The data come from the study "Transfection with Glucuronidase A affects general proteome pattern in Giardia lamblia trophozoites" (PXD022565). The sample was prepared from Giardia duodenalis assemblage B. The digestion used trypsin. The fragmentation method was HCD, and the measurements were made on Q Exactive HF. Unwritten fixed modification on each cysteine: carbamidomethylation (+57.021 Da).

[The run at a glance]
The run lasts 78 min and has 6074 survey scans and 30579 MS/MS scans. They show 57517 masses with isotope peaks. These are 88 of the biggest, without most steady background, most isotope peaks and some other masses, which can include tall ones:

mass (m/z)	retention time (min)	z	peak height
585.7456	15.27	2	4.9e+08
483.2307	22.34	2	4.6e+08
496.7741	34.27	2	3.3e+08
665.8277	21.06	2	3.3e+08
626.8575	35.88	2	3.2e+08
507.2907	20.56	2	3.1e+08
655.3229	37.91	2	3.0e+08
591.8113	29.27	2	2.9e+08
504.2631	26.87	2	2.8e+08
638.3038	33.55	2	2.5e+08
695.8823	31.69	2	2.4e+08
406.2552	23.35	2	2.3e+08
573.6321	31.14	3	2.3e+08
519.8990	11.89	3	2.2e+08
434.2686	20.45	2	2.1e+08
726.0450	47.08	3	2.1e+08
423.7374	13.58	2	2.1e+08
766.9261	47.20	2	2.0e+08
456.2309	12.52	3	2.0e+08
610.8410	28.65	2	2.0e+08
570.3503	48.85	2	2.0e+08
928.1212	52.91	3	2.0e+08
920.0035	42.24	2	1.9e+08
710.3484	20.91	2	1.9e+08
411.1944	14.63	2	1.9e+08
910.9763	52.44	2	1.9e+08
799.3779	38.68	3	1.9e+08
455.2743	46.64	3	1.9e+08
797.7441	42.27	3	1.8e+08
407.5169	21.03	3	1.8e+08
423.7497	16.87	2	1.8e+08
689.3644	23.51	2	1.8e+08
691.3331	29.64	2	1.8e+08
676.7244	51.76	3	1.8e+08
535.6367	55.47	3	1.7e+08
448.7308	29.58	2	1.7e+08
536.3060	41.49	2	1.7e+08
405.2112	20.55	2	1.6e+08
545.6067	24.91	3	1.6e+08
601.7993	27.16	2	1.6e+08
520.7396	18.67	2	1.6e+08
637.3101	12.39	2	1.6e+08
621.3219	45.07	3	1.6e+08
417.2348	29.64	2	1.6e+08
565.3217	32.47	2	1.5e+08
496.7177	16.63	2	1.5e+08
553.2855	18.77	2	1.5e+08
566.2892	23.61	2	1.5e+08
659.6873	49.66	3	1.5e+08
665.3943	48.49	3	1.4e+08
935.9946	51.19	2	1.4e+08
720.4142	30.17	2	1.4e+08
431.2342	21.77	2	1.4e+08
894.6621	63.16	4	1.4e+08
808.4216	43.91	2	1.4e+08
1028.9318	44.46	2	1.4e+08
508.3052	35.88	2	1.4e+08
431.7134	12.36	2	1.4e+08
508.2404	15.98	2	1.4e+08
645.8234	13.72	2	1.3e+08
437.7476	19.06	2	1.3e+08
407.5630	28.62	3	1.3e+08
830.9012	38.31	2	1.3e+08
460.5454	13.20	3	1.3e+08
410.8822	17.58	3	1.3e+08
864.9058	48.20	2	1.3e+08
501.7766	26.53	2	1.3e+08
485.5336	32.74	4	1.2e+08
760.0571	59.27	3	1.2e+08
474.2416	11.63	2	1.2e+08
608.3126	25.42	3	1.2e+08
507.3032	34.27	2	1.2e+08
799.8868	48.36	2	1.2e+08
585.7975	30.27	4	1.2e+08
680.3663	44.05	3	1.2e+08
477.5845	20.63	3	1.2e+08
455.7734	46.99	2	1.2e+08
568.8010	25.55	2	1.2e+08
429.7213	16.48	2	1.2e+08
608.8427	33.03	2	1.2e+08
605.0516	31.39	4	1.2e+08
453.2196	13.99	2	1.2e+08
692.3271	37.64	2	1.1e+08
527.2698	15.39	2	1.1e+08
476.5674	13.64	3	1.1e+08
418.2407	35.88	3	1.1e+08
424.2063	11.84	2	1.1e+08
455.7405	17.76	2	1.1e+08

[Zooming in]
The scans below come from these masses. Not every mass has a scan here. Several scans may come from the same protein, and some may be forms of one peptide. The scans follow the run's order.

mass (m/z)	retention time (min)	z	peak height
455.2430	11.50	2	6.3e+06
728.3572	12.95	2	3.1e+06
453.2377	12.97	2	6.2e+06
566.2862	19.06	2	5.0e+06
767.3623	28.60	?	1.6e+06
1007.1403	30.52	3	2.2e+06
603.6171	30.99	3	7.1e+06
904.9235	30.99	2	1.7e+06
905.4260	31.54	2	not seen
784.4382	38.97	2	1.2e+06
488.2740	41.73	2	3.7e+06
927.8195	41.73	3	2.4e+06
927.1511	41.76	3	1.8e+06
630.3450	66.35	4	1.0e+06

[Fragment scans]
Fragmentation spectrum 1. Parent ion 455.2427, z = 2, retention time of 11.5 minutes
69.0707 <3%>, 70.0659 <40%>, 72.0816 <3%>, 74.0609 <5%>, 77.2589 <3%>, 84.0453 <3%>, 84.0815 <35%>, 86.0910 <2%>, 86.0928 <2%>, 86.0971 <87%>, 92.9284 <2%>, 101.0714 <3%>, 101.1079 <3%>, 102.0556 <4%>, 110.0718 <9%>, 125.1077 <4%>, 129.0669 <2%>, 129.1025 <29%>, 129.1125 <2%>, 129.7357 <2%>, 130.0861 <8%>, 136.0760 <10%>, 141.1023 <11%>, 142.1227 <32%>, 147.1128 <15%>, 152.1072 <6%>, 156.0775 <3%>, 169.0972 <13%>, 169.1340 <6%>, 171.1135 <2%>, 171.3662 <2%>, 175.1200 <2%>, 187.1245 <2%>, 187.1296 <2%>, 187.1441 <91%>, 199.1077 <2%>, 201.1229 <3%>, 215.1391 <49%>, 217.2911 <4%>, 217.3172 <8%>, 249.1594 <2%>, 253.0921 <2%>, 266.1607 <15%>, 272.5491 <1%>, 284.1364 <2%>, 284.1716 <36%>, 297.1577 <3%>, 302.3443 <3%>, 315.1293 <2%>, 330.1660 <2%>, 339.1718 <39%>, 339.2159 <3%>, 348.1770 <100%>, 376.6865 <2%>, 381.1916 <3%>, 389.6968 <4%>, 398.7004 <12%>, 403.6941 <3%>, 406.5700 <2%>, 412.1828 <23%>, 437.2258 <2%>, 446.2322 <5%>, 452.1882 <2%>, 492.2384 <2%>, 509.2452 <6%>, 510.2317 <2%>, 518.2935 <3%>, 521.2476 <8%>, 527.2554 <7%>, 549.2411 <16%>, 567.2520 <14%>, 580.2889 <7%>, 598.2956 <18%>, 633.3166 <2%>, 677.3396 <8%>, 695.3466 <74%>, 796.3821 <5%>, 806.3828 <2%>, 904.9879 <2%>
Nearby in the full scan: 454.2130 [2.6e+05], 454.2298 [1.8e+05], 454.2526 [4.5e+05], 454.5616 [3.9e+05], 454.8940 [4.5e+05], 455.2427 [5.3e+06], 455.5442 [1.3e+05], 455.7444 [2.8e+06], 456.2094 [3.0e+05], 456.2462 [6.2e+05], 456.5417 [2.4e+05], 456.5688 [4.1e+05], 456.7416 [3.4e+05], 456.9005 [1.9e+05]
Annotated peaks: 147.1128 [y1]; 284.1716 [y2]; 527.2554 [y4]; 598.2956 [y5]; 695.3466 [y6]; 348.1770 [y6²⁺]; 398.7004 [y7²⁺]; 215.1391 [b2]; 129.1025 [y1-H2O]; 130.0861 [y1-NH3]; 266.1607 [y2-H2O]; 381.1916 [y3-H2O]; 509.2452 [y4-H2O]; 510.2317 [y4-NH3]; 580.2889 [y5-H2O]; 677.3396 [y6-H2O]; 339.1718 [y6-H2O²⁺]; 389.6968 [y7-H2O²⁺]; 187.1441 [a2]; 141.1023 [int(PA-CO)]; 169.0972 [int(PA)]; 171.1135 [int(TP-CO)]; 199.1077 [int(TP)]; 253.0921 [int(DH)]; 297.1577 [int(PAQ)]; 315.1293 [int(AQD)]; 412.1828 [int(PAQD)]; 452.1882 [int(AQDH)]; 549.2411 [int(PAQDH)]; 70.0659 [immonium P]; 74.0609 [immonium T]; 84.0453 [immonium Q-NH3]; 84.0815 [immonium K-NH3]; 86.0971 [immonium L/I]; 101.0714 [immonium Q]; 101.1079 [immonium K]; 110.0718 [immonium H]
Ranked matches:
- ITPAQDHK, 99%

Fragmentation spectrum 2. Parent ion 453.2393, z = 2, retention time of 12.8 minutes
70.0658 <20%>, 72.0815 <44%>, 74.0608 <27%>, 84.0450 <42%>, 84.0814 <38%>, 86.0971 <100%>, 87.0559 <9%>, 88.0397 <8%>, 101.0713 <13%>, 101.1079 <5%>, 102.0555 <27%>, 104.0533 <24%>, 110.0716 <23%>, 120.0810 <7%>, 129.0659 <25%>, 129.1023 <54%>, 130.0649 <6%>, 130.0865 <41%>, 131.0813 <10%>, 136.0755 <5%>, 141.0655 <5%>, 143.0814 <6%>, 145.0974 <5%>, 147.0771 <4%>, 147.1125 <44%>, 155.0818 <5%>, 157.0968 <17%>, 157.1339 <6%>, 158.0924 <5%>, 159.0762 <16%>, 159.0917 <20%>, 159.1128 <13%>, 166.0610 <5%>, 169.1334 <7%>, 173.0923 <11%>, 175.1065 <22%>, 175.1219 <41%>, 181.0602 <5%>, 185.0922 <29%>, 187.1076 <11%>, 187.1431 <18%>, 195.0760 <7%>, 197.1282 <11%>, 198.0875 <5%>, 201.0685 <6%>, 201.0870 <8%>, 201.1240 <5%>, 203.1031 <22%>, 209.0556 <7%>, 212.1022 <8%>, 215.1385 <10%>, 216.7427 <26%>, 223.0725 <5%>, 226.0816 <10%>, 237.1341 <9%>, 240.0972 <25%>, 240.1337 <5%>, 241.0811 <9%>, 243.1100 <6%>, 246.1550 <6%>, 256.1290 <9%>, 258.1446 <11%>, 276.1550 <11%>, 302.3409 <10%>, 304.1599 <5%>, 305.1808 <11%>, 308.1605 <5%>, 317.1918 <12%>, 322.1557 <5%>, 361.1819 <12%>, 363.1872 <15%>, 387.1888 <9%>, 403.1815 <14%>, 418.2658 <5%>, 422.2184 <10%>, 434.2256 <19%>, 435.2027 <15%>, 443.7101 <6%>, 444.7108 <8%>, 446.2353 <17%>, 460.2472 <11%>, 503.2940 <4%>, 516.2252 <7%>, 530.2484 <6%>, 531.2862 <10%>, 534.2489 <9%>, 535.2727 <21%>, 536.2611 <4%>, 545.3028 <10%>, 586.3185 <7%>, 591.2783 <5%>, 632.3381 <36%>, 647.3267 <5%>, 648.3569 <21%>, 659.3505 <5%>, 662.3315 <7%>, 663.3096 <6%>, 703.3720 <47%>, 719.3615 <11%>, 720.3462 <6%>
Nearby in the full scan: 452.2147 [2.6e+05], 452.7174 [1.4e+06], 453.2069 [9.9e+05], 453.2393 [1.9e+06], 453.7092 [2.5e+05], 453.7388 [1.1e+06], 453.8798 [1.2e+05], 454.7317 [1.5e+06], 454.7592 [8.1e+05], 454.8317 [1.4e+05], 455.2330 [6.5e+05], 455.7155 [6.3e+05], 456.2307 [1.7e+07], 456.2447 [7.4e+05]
Annotated peaks: 175.1219 [y1]; 246.1550 [y2]; 317.1918 [y3]; 446.2353 [y4]; 545.3028 [y5]; 632.3381 [y6]; 703.3720 [y7]; 203.1031 [b2]; 460.2472 [b5]; 158.0924 [y1-NH3]; 308.1605 [y6-NH3²⁺]; 185.0922 [b2-H2O]; 256.1290 [b3-H2O]; 74.0608 [a1]; 175.1065 [a2]; 240.1337 [int(ASV-H2O)]; 258.1446 [int(ASV)]; 387.1888 [int(ASVE)]; 72.0815 [immonium V]; 84.0450 [immonium E-H2O]; 102.0555 [immonium E]
Ranked matches:
- TTASVEAAR, 99%
Protein: Axoneme-associated protein GASP-180 (QR46_0295, A0A132P0A2)

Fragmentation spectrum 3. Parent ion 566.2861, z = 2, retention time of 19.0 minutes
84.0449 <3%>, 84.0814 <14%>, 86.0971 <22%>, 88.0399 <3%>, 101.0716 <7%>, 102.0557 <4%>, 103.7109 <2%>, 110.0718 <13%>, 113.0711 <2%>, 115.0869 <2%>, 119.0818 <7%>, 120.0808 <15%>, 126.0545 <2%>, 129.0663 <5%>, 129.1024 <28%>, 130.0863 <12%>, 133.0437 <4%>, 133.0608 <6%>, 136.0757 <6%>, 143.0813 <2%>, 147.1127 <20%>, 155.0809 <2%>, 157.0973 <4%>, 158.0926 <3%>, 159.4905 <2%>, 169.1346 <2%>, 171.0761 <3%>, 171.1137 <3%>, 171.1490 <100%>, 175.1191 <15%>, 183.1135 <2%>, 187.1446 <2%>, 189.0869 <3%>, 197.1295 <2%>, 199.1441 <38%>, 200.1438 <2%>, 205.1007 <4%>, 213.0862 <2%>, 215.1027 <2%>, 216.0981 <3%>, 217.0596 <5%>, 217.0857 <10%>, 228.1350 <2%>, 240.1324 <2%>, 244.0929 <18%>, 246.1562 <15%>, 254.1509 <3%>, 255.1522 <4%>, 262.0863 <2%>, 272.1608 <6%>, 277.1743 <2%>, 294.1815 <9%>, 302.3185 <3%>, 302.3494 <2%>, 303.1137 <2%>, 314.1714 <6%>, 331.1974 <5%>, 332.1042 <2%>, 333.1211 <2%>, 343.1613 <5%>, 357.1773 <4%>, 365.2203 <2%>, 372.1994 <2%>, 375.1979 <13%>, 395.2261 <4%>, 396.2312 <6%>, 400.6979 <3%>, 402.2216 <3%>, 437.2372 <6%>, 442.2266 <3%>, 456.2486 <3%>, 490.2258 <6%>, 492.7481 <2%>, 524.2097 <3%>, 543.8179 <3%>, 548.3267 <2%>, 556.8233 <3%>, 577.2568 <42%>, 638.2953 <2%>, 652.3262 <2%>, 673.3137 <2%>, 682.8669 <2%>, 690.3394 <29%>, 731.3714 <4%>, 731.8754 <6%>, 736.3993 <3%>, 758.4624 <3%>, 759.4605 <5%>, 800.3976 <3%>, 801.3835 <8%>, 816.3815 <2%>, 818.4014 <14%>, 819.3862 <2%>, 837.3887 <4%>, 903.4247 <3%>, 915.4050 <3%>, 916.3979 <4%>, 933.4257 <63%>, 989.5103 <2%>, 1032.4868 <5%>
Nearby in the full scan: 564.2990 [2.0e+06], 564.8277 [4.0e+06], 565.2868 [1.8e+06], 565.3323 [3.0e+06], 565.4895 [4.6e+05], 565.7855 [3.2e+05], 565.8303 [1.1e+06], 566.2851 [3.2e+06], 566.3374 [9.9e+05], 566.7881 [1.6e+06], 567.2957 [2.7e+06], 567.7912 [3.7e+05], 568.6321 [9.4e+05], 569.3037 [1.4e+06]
Annotated peaks: 175.1191 [y1]; 246.1562 [y2]; 375.1979 [y3]; 490.2258 [y4]; 577.2568 [y5]; 690.3394 [y6]; 818.4014 [y7]; 933.4257 [y8]; 1032.4868 [y9]; 199.1441 [b2]; 314.1714 [b3]; 442.2266 [b4]; 158.0926 [y1-NH3]; 673.3137 [y6-NH3]; 400.6979 [y7-H2O²⁺]; 916.3979 [y8-NH3]; 171.1490 [a2]; 215.1027 [int(VD)]; 216.0981 [int(DQ-CO)]; 244.0929 [int(DQ)]; 343.1613 [int(VDQ)]; 357.1773 [int(DQL)]; 456.2486 [int(VDQL)]; 84.0449 [immonium E-H2O]; 86.0971 [immonium L/I]; 88.0399 [immonium D]; 101.0716 [immonium Q]; 102.0557 [immonium E]
Ranked matches:
- VVDQLSDEAR, 99%

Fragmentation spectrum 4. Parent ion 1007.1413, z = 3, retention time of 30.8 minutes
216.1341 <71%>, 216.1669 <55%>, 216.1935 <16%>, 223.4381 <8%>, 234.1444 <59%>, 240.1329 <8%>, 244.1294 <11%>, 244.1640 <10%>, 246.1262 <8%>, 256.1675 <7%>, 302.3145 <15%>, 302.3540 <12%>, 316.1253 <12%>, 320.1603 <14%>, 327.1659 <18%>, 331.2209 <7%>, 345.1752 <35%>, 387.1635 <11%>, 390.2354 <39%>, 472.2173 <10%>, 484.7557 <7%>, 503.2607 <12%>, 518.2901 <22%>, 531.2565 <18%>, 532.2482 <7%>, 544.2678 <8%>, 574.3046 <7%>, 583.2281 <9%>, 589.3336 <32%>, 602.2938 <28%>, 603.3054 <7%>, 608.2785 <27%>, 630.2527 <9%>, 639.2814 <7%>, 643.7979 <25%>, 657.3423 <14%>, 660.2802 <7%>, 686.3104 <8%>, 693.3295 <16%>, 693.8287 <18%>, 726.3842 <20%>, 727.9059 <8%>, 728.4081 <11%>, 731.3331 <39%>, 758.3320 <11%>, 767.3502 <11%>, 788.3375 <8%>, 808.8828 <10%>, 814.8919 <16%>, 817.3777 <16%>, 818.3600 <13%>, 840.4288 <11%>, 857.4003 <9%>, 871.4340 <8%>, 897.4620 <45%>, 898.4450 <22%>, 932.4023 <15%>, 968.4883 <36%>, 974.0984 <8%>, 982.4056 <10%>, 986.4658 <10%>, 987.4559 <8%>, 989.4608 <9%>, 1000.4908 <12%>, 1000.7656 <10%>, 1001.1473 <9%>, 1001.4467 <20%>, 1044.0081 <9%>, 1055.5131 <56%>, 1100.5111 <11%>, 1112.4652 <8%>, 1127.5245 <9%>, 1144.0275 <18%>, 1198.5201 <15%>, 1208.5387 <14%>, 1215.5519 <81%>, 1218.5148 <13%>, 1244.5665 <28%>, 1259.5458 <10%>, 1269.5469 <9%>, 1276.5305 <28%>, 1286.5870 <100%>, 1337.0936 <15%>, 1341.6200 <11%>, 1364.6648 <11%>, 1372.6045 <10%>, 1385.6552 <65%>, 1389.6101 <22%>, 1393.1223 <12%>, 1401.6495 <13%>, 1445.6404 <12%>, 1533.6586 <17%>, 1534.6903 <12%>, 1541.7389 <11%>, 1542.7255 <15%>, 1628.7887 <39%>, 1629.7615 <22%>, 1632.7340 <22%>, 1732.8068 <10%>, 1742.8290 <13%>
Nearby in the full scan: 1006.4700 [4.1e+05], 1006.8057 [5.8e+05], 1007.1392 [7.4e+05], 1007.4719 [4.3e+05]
Annotated peaks: none
Ranked matches: none found
Seems to contain ions of: SKEWAESNNTEISGVVACSAGNHAQGVSK, 3+, precursor 1006.47. Ions: 216.1341 [b2]; 234.1444 [y2]; 345.1752 [b3]; 390.2354 [y4]; 518.2901 [y5]; 531.2565 [b4]; 589.3336 [y6]; 602.2938 [b5]; 726.3842 [y7]; 731.3331 [b6]; 840.4288 [y8]; 968.4883 [y10]; 1215.5519 [y12]; 1286.5870 [y13]; 1385.6552 [y14]; 1541.7389 [y16]; 1628.7887 [y17]

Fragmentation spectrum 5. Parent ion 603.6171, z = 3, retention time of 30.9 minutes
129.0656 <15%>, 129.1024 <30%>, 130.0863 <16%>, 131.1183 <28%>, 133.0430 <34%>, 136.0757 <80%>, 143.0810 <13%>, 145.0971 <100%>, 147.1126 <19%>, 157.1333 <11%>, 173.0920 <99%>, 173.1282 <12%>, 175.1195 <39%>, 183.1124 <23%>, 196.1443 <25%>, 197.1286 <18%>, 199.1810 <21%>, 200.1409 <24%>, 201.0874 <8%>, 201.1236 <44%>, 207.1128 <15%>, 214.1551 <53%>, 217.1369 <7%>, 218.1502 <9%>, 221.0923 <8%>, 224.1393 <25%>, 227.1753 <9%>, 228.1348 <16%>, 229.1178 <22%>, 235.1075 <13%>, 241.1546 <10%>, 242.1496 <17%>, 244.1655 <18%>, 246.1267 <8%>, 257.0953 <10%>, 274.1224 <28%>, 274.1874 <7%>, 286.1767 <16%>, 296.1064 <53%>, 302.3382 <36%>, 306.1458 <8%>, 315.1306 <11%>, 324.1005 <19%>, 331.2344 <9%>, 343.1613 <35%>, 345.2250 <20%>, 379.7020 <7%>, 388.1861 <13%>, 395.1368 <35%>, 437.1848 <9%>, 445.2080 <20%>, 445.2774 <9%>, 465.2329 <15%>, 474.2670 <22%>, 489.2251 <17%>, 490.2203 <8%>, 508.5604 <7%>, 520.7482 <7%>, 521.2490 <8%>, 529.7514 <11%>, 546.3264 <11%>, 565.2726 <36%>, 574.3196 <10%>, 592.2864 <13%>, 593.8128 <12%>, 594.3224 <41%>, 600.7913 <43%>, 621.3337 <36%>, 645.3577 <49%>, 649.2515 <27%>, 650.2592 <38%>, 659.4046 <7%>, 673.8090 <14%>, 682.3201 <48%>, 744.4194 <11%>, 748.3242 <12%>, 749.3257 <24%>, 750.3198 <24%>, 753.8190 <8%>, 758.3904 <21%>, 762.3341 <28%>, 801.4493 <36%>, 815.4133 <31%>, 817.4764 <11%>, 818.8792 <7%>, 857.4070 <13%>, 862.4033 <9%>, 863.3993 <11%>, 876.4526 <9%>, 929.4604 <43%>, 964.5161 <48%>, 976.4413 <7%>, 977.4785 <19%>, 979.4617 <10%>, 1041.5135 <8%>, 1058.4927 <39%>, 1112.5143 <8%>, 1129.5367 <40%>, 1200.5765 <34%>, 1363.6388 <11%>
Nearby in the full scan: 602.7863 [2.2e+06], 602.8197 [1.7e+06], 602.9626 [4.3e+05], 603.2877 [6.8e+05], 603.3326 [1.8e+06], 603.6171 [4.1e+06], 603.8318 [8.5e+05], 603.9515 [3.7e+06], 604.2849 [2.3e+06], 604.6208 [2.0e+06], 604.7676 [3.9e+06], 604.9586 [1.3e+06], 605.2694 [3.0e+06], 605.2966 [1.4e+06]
Annotated peaks: 175.1195 [y1]; 274.1874 [y2]; 345.2250 [y3]; 474.2670 [y4]; 621.3337 [y5]; 758.3904 [y6]; 379.7020 [y6²⁺]; 815.4133 [y7]; 929.4604 [y8]; 465.2329 [y8²⁺]; 1058.4927 [y9]; 529.7514 [y9²⁺]; 1129.5367 [y10]; 565.2726 [y10²⁺]; 1200.5765 [y11]; 600.7913 [y11²⁺]; 1363.6388 [y12]; 682.3201 [y12²⁺]; 762.3341 [y13²⁺]; 508.5604 [y13³⁺]; 818.8792 [y14²⁺]; 173.0920 [b2]; 286.1767 [b3]; 520.7482 [y9-H2O²⁺]; 1112.5143 [y10-NH3]; 673.8090 [y12-NH3²⁺]; 753.8190 [y13-NH3²⁺]; 145.0971 [a2]; 306.1458 [int(YAA)]; 315.1306 [int(AEN)]; 395.1368 [int(CYA)]; 437.1848 [int(LCY)]; 133.0430 [immonium C(cam)]; 136.0757 [immonium Y]; 521.2490 [y9-H2O²⁺ 13C]
Ranked matches:
- TALCYAAENGHFEAVR, 99%
Probable co-eluting peptide: DLNLVCGPCR, 2+, precursor 602.28. Ions: 229.1178 [b2]; 343.1613 [b3]; 489.2251 [y4]; 649.2515 [y5]; 748.3242 [y6]

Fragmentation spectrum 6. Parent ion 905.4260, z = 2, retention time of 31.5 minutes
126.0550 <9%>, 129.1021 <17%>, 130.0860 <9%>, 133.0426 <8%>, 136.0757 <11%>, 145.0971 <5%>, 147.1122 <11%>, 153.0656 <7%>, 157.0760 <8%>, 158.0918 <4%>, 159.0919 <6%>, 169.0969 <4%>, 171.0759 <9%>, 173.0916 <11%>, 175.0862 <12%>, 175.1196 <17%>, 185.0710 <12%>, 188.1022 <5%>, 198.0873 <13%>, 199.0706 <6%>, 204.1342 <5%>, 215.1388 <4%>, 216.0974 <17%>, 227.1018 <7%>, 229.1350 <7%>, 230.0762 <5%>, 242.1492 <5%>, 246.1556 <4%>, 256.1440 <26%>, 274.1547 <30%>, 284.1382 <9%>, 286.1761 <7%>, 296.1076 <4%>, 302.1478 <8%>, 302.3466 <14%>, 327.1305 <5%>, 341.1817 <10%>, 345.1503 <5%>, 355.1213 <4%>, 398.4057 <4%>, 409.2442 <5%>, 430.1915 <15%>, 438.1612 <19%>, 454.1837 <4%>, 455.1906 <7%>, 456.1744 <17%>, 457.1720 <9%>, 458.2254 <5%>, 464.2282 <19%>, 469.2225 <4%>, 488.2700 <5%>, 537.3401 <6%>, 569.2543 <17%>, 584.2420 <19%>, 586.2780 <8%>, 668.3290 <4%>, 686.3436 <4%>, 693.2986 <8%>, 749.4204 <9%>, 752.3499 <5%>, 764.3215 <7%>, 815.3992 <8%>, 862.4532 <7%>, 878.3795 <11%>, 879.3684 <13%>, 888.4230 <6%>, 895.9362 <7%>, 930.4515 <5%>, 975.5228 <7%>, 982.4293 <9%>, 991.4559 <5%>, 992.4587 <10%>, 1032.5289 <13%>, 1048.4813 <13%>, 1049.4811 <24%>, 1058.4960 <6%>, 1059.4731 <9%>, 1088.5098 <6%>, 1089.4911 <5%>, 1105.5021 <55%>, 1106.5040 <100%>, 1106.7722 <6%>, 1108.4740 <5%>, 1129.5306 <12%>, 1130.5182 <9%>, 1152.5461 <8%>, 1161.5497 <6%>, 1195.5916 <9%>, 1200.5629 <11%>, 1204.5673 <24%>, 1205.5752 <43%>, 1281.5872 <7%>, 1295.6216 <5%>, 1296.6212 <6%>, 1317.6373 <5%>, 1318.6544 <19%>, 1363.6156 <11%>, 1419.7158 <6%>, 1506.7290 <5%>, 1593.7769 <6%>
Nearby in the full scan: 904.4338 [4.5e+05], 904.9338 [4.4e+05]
Annotated peaks: 175.1196 [y1]; 815.3992 [y7]; 1058.4960 [y9]; 1129.5306 [y10]; 1200.5629 [y11]; 1363.6156 [y12]; 173.0916 [b2]; 286.1761 [b3]; 158.0918 [y1-NH3]; 145.0971 [a2]; 133.0426 [immonium C(cam)]; 136.0757 [immonium Y]
Ranked matches:
- TALCYAAENGHFEAVR isolated at M+1, 85%
- VSQDVEGLTESSM(+15.99)NLGK, 5%
The fragments do not clearly separate these candidates.

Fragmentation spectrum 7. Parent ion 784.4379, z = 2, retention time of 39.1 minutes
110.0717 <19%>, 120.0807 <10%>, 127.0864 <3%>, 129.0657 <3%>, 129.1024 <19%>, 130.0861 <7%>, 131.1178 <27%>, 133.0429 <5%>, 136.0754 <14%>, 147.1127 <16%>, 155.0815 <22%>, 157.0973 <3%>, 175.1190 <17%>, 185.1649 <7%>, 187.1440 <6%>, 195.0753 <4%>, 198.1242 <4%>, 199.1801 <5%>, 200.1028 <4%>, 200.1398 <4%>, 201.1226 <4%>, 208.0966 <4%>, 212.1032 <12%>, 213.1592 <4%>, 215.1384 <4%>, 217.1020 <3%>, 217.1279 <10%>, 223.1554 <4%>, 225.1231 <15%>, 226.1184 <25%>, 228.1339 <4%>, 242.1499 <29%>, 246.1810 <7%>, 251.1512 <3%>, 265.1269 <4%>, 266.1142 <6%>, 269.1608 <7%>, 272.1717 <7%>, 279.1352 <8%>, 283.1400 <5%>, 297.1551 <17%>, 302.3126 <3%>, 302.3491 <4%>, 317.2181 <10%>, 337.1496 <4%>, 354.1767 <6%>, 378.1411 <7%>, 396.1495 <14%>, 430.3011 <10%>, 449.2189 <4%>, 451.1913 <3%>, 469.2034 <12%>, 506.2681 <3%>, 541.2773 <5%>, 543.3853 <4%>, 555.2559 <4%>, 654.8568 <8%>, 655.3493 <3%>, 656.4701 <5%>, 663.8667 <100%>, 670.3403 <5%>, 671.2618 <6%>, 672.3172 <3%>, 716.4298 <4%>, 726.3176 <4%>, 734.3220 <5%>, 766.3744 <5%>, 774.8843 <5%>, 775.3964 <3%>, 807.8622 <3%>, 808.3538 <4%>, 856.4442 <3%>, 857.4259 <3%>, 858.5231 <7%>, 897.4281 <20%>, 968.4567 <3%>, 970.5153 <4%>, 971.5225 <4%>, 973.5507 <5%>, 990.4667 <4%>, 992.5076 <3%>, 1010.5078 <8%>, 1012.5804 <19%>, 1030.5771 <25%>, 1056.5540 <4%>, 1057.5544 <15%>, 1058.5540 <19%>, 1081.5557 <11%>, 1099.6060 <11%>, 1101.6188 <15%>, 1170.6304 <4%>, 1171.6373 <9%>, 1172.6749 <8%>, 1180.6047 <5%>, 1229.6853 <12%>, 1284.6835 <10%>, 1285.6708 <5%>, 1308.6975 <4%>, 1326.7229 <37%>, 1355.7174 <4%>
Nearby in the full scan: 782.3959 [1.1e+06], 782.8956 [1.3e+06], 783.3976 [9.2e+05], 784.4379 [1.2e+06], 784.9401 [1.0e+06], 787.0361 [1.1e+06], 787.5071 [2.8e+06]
Annotated peaks: 147.1127 [y1]; 246.1810 [y2]; 317.2181 [y3]; 430.3011 [y4]; 543.3853 [y5]; 656.4701 [y6]; 858.5231 [y8]; 973.5507 [y9]; 1030.5771 [y10]; 1101.6188 [y11]; 1326.7229 [y14]; 663.8667 [y14²⁺]; 242.1499 [b2]; 129.1024 [y1-H2O]; 130.0861 [y1-NH3]; 654.8568 [y14-H2O²⁺]; 655.3493 [y14-NH3²⁺]; 225.1231 [b2-NH3]; 200.1028 [int(GAA)]; 226.1184 [int(PGA)]; 283.1400 [int(QPG)]; 297.1551 [int(PGAA)]; 354.1767 [int(QPGA)]; 469.2034 [int(PGAAGD)]
Ranked matches:
- LQPGAAGDSDLIIAVK, 99%

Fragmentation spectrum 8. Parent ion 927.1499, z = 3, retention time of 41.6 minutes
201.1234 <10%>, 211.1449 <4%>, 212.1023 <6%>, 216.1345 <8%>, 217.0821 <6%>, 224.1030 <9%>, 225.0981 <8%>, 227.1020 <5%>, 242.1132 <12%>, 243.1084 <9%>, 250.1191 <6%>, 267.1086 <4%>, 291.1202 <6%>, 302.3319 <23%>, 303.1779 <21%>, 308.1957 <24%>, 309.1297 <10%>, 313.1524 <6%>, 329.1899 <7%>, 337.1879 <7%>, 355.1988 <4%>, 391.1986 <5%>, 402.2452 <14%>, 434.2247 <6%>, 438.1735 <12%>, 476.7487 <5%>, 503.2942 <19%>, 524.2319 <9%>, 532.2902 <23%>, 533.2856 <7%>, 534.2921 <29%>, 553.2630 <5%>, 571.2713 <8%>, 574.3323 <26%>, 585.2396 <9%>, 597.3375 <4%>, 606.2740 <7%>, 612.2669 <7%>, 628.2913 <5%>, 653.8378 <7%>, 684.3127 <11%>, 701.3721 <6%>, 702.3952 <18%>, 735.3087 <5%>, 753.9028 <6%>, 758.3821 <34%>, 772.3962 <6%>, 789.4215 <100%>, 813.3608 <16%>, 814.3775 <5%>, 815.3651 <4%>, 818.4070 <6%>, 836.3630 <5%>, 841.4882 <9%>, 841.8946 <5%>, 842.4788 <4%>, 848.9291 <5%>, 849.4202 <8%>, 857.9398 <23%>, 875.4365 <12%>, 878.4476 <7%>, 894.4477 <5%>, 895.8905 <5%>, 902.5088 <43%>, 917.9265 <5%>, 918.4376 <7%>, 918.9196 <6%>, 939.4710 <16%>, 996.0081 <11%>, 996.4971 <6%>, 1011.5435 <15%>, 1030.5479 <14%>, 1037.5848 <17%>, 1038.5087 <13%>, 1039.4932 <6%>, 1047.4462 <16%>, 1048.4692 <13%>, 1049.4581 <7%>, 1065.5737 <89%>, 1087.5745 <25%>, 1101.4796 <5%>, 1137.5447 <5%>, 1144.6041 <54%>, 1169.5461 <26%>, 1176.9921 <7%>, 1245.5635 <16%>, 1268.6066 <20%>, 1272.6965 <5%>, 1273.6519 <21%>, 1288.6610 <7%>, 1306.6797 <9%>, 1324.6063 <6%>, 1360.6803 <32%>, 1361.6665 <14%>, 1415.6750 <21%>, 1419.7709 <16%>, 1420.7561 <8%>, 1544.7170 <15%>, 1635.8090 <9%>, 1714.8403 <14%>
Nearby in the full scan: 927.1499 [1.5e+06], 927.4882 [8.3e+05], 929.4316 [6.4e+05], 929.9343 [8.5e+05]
Annotated peaks: 303.1779 [y2]; 402.2452 [y3]; 503.2942 [y4]; 574.3323 [y5]; 702.3952 [y6]; 789.4215 [y7]; 902.5088 [y8]; 1030.5479 [y9]; 1087.5745 [y10]; 1144.6041 [y11]; 1273.6519 [y12]; 1360.6803 [y13]; 857.9398 [y17²⁺]; 1011.5435 [y20²⁺]; 225.0981 [b2]; 532.2902 [b5]; 758.3821 [b7]; 476.7487 [b9²⁺]; 1065.5737 [b10]; 533.2856 [b10²⁺]; 1306.6797 [b13]; 653.8378 [b13²⁺]; 1419.7709 [b14]; 753.9028 [b15²⁺]; 875.4365 [b18²⁺]; 939.4710 [b19²⁺]; 996.0081 [b20²⁺]; 772.3962 [y7-NH3]; 848.9291 [y17-H2O²⁺]; 849.4202 [y17-NH3²⁺]; 1288.6610 [b13-H2O]; 701.3721 [b14-H2O²⁺]; 201.1234 [int(SL)]; 211.1449 [int(PI)]; 217.0821 [int(SE)]; 224.1030 [int(PGS-H2O)]; 227.1020 [int(PE)]; 242.1132 [int(PGS)]; 243.1084 [int(GGQ)]; 308.1957 [int(PPI)]; 355.1988 [int(LPGS)]; 534.2921 [int(PPIPE)]; 571.2713 [int(PGSLSE)]
Ranked matches:
- SHPPIPEPPLPGSLSEGGQISQATVQR, 99%

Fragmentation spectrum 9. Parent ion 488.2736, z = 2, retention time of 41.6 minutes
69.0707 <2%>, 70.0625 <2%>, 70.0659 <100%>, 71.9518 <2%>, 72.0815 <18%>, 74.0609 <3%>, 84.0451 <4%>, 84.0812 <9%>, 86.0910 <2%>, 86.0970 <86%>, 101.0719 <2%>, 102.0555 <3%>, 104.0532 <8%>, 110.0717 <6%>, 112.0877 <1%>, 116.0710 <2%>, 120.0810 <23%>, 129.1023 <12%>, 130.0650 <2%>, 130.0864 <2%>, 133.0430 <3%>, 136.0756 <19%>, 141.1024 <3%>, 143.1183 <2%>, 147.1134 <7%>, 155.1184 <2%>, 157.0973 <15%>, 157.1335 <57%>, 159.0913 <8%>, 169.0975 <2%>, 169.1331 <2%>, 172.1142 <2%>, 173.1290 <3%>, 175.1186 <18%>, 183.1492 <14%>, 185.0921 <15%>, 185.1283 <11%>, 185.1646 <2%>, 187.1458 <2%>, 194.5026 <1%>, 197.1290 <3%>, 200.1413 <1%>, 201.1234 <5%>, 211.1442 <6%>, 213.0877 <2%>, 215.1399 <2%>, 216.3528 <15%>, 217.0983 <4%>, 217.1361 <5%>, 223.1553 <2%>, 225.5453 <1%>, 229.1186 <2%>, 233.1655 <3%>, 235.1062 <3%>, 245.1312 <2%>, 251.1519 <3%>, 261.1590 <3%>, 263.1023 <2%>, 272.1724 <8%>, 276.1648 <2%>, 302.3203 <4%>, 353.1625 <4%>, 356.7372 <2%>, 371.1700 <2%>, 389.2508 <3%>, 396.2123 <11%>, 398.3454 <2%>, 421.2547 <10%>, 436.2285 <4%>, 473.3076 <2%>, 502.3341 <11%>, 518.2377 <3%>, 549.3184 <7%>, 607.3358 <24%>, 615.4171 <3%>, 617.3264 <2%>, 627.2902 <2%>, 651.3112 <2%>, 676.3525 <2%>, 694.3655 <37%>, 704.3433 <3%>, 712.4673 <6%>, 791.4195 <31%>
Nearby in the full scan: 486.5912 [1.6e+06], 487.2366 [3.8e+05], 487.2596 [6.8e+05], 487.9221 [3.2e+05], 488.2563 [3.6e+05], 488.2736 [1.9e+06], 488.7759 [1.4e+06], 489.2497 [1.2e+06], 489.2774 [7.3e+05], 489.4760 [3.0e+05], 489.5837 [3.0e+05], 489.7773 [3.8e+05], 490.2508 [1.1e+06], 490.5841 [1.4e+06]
Annotated peaks: 175.1186 [y1]; 421.2547 [y3]; 607.3358 [y4]; 694.3655 [y5]; 791.4195 [y6]; 396.2123 [y6²⁺]; 185.1283 [b2]; 676.3525 [y5-H2O]; 157.1335 [a2]; 157.0973 [int(PS-CO)]; 183.1492 [int(IP-CO)]; 185.0921 [int(PS)]; 211.1442 [int(IP)]; 353.1625 [int(PSW-H2O)]; 371.1700 [int(PSW)]; 518.2377 [int(PSWF)]; 70.0659 [immonium P]; 72.0815 [immonium V]; 86.0970 [immonium L/I]; 112.0877 [immonium R-NH3]; 120.0810 [immonium F]; 159.0913 [immonium W]
Ranked matches:
- AIPSWFVR, 95%

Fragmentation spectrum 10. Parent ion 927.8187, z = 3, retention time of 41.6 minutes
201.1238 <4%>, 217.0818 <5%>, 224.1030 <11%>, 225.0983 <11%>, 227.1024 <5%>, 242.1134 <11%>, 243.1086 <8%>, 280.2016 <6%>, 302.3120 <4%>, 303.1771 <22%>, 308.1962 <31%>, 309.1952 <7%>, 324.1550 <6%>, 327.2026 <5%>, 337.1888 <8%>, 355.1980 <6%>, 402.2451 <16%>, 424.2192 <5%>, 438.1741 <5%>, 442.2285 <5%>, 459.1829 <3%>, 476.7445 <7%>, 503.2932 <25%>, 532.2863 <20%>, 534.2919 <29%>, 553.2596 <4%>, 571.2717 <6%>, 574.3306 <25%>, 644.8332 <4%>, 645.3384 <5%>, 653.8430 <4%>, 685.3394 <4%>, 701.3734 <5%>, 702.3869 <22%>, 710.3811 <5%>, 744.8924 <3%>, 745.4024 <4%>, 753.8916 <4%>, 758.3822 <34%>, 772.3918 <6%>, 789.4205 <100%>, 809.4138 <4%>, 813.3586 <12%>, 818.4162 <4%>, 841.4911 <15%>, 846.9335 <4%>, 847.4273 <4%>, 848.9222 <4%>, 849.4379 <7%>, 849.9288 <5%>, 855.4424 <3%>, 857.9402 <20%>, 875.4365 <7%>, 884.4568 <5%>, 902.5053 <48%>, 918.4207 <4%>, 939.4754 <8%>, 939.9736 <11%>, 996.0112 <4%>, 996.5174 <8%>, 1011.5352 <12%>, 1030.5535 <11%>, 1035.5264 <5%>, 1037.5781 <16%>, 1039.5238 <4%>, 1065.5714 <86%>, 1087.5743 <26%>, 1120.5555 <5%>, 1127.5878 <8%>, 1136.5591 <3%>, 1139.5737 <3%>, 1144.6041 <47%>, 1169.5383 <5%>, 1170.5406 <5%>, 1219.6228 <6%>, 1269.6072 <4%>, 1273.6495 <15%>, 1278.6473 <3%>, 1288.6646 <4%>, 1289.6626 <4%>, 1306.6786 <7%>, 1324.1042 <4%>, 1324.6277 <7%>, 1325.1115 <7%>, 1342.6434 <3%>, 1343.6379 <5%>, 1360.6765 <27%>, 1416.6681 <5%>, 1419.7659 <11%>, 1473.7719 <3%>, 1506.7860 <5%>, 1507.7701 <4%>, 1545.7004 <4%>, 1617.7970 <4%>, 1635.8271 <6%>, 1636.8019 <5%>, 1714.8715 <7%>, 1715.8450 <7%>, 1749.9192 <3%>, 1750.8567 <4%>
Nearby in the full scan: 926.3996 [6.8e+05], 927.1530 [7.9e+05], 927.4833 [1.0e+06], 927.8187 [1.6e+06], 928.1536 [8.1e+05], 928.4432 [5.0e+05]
Annotated peaks: 303.1771 [y2]; 402.2451 [y3]; 503.2932 [y4]; 574.3306 [y5]; 702.3869 [y6]; 789.4205 [y7]; 902.5053 [y8]; 1030.5535 [y9]; 1087.5743 [y10]; 1144.6041 [y11]; 1273.6495 [y12]; 1360.6765 [y13]; 1473.7719 [y14]; 1617.7970 [y16]; 809.4138 [y16²⁺]; 1714.8715 [y17]; 857.9402 [y17²⁺]; 1011.5352 [y20²⁺]; 225.0983 [b2]; 532.2863 [b5]; 758.3822 [b7]; 855.4424 [b8]; 476.7445 [b9²⁺]; 1065.5714 [b10]; 1306.6786 [b13]; 653.8430 [b13²⁺]; 1419.7659 [b14]; 710.3811 [b14²⁺]; 1506.7860 [b15]; 753.8916 [b15²⁺]; 1635.8271 [b16]; 818.4162 [b16²⁺]; 846.9335 [b17²⁺]; 875.4365 [b18²⁺]; 939.4754 [b19²⁺]; 996.0112 [b20²⁺]; 1039.5238 [b21²⁺]; 772.3918 [y7-NH3]; 1127.5878 [y11-NH3]; 1343.6379 [y13-NH3]; 848.9222 [y17-H2O²⁺]; 1288.6646 [b13-H2O]; 644.8332 [b13-H2O²⁺]; 701.3734 [b14-H2O²⁺]; 744.8924 [b15-H2O²⁺]; 1037.5781 [a10]; 201.1238 [int(SL)]; 217.0818 [int(SE)]; 224.1030 [int(PGS-H2O)]; 227.1024 [int(PE)]; 242.1134 [int(PGS)]; 243.1086 [int(GGQ)]; 308.1962 [int(PPI)]; 324.1550 [int(PEP)]; 355.1980 [int(LPGS)]; 442.2285 [int(PGSLS)]; 534.2919 [int(PPIPE)]; 571.2717 [int(PGSLSE)]; 645.3384 [b13-H2O²⁺ 13C]; 939.9736 [b19²⁺ 13C]; 996.5174 [b20²⁺ 13C]; 1289.6626 [b13-H2O 13C]
Ranked matches:
- SHPPIPEPPLPGSLSEGGQISQATVQR isolated at M+2, 99%

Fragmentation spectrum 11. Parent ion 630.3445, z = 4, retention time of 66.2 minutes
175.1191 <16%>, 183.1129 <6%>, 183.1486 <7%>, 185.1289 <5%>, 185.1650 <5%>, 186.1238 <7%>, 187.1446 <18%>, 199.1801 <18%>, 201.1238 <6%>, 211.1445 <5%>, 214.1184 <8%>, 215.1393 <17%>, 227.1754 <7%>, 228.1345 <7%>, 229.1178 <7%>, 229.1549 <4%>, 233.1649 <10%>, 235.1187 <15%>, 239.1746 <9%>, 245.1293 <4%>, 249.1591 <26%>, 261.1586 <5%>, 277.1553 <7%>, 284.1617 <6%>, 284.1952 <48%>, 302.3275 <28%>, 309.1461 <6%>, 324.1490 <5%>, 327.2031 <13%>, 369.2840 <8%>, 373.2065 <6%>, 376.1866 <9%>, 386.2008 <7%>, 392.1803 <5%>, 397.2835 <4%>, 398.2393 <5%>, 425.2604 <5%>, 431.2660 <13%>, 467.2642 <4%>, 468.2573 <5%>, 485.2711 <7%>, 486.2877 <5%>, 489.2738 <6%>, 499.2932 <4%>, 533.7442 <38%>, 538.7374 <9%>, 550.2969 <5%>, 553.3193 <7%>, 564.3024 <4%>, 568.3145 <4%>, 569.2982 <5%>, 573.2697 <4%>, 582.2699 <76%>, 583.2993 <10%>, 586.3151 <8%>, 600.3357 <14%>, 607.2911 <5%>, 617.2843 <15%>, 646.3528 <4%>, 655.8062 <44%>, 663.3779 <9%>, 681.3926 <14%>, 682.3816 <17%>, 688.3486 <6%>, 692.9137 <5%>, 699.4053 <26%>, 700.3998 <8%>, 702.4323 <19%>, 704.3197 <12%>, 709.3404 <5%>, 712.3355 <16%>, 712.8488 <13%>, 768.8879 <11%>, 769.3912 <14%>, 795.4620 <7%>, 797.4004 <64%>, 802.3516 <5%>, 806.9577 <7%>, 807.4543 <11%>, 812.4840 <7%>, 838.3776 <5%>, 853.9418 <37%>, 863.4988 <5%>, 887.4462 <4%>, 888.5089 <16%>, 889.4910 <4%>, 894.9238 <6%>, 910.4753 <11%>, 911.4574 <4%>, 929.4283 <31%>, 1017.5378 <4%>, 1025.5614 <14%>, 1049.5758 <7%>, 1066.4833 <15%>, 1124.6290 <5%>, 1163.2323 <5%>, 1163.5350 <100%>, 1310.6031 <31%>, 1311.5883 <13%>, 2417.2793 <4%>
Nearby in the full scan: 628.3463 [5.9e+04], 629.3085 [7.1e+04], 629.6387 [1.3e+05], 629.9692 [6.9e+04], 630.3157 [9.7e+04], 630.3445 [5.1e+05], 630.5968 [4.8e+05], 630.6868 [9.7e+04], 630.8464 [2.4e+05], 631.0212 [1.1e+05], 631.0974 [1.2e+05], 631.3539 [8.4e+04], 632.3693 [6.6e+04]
Annotated peaks: 175.1191 [y1]; 425.2604 [y3]; 553.3193 [y4]; 769.3912 [y6]; 929.4283 [y7]; 1066.4833 [y8]; 533.7442 [y8²⁺]; 1163.5350 [y9]; 582.2699 [y9²⁺]; 1310.6031 [y10]; 655.8062 [y10²⁺]; 768.8879 [y12²⁺]; 797.4004 [y13²⁺]; 853.9418 [y14²⁺]; 910.4753 [y15²⁺]; 215.1393 [b2]; 373.2065 [b4]; 486.2877 [b5]; 600.3357 [b6]; 699.4053 [b7]; 812.4840 [b8]; 795.4620 [b15²⁺]; 573.2697 [y9-H2O²⁺]; 284.1617 [b3-H2O]; 583.2993 [b6-NH3]; 681.3926 [b7-H2O]; 682.3816 [b7-NH3]; 187.1446 [a2]; 185.1289 [int(AL)]; 186.1238 [int(NV-CO)]; 199.1801 [int(LI-CO)]; 214.1184 [int(NV)]; 227.1754 [int(LI)]; 228.1345 [int(LN)]; 233.1649 [int(IF-CO)]; 235.1187 [int(PH)]; 245.1293 [int(FP)]; 261.1586 [int(IF)]; 284.1952 [int(LIG)]; 327.2031 [int(LNV)]; 386.2008 [int(SALN)]; 398.2393 [int(ALNV)]; 431.2660 [int(GIIF)]
Ranked matches:
- LTSALNVLIGIIFPHCSEQHIR, 99%

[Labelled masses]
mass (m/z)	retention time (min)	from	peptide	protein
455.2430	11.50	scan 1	ITPAQDHK	-
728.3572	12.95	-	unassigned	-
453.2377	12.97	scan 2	TTASVEAAR	Axoneme-associated protein GASP-180 (A0A132P0A2)
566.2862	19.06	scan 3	VVDQLSDEAR	-
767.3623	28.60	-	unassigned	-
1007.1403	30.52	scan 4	unassigned	-
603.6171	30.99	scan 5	TALCYAAENGHFEAVR	-
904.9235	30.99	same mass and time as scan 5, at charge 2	TALCYAAENGHFEAVR	-
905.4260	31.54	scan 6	TALCYAAENGHFEAVR isolated at M+1	-
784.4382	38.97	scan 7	LQPGAAGDSDLIIAVK	-
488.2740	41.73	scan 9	AIPSWFVR	-
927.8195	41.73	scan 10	SHPPIPEPPLPGSLSEGGQISQATVQR isolated at M+2	-
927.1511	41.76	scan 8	SHPPIPEPPLPGSLSEGGQISQATVQR	-
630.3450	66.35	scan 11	LTSALNVLIGIIFPHCSEQHIR	-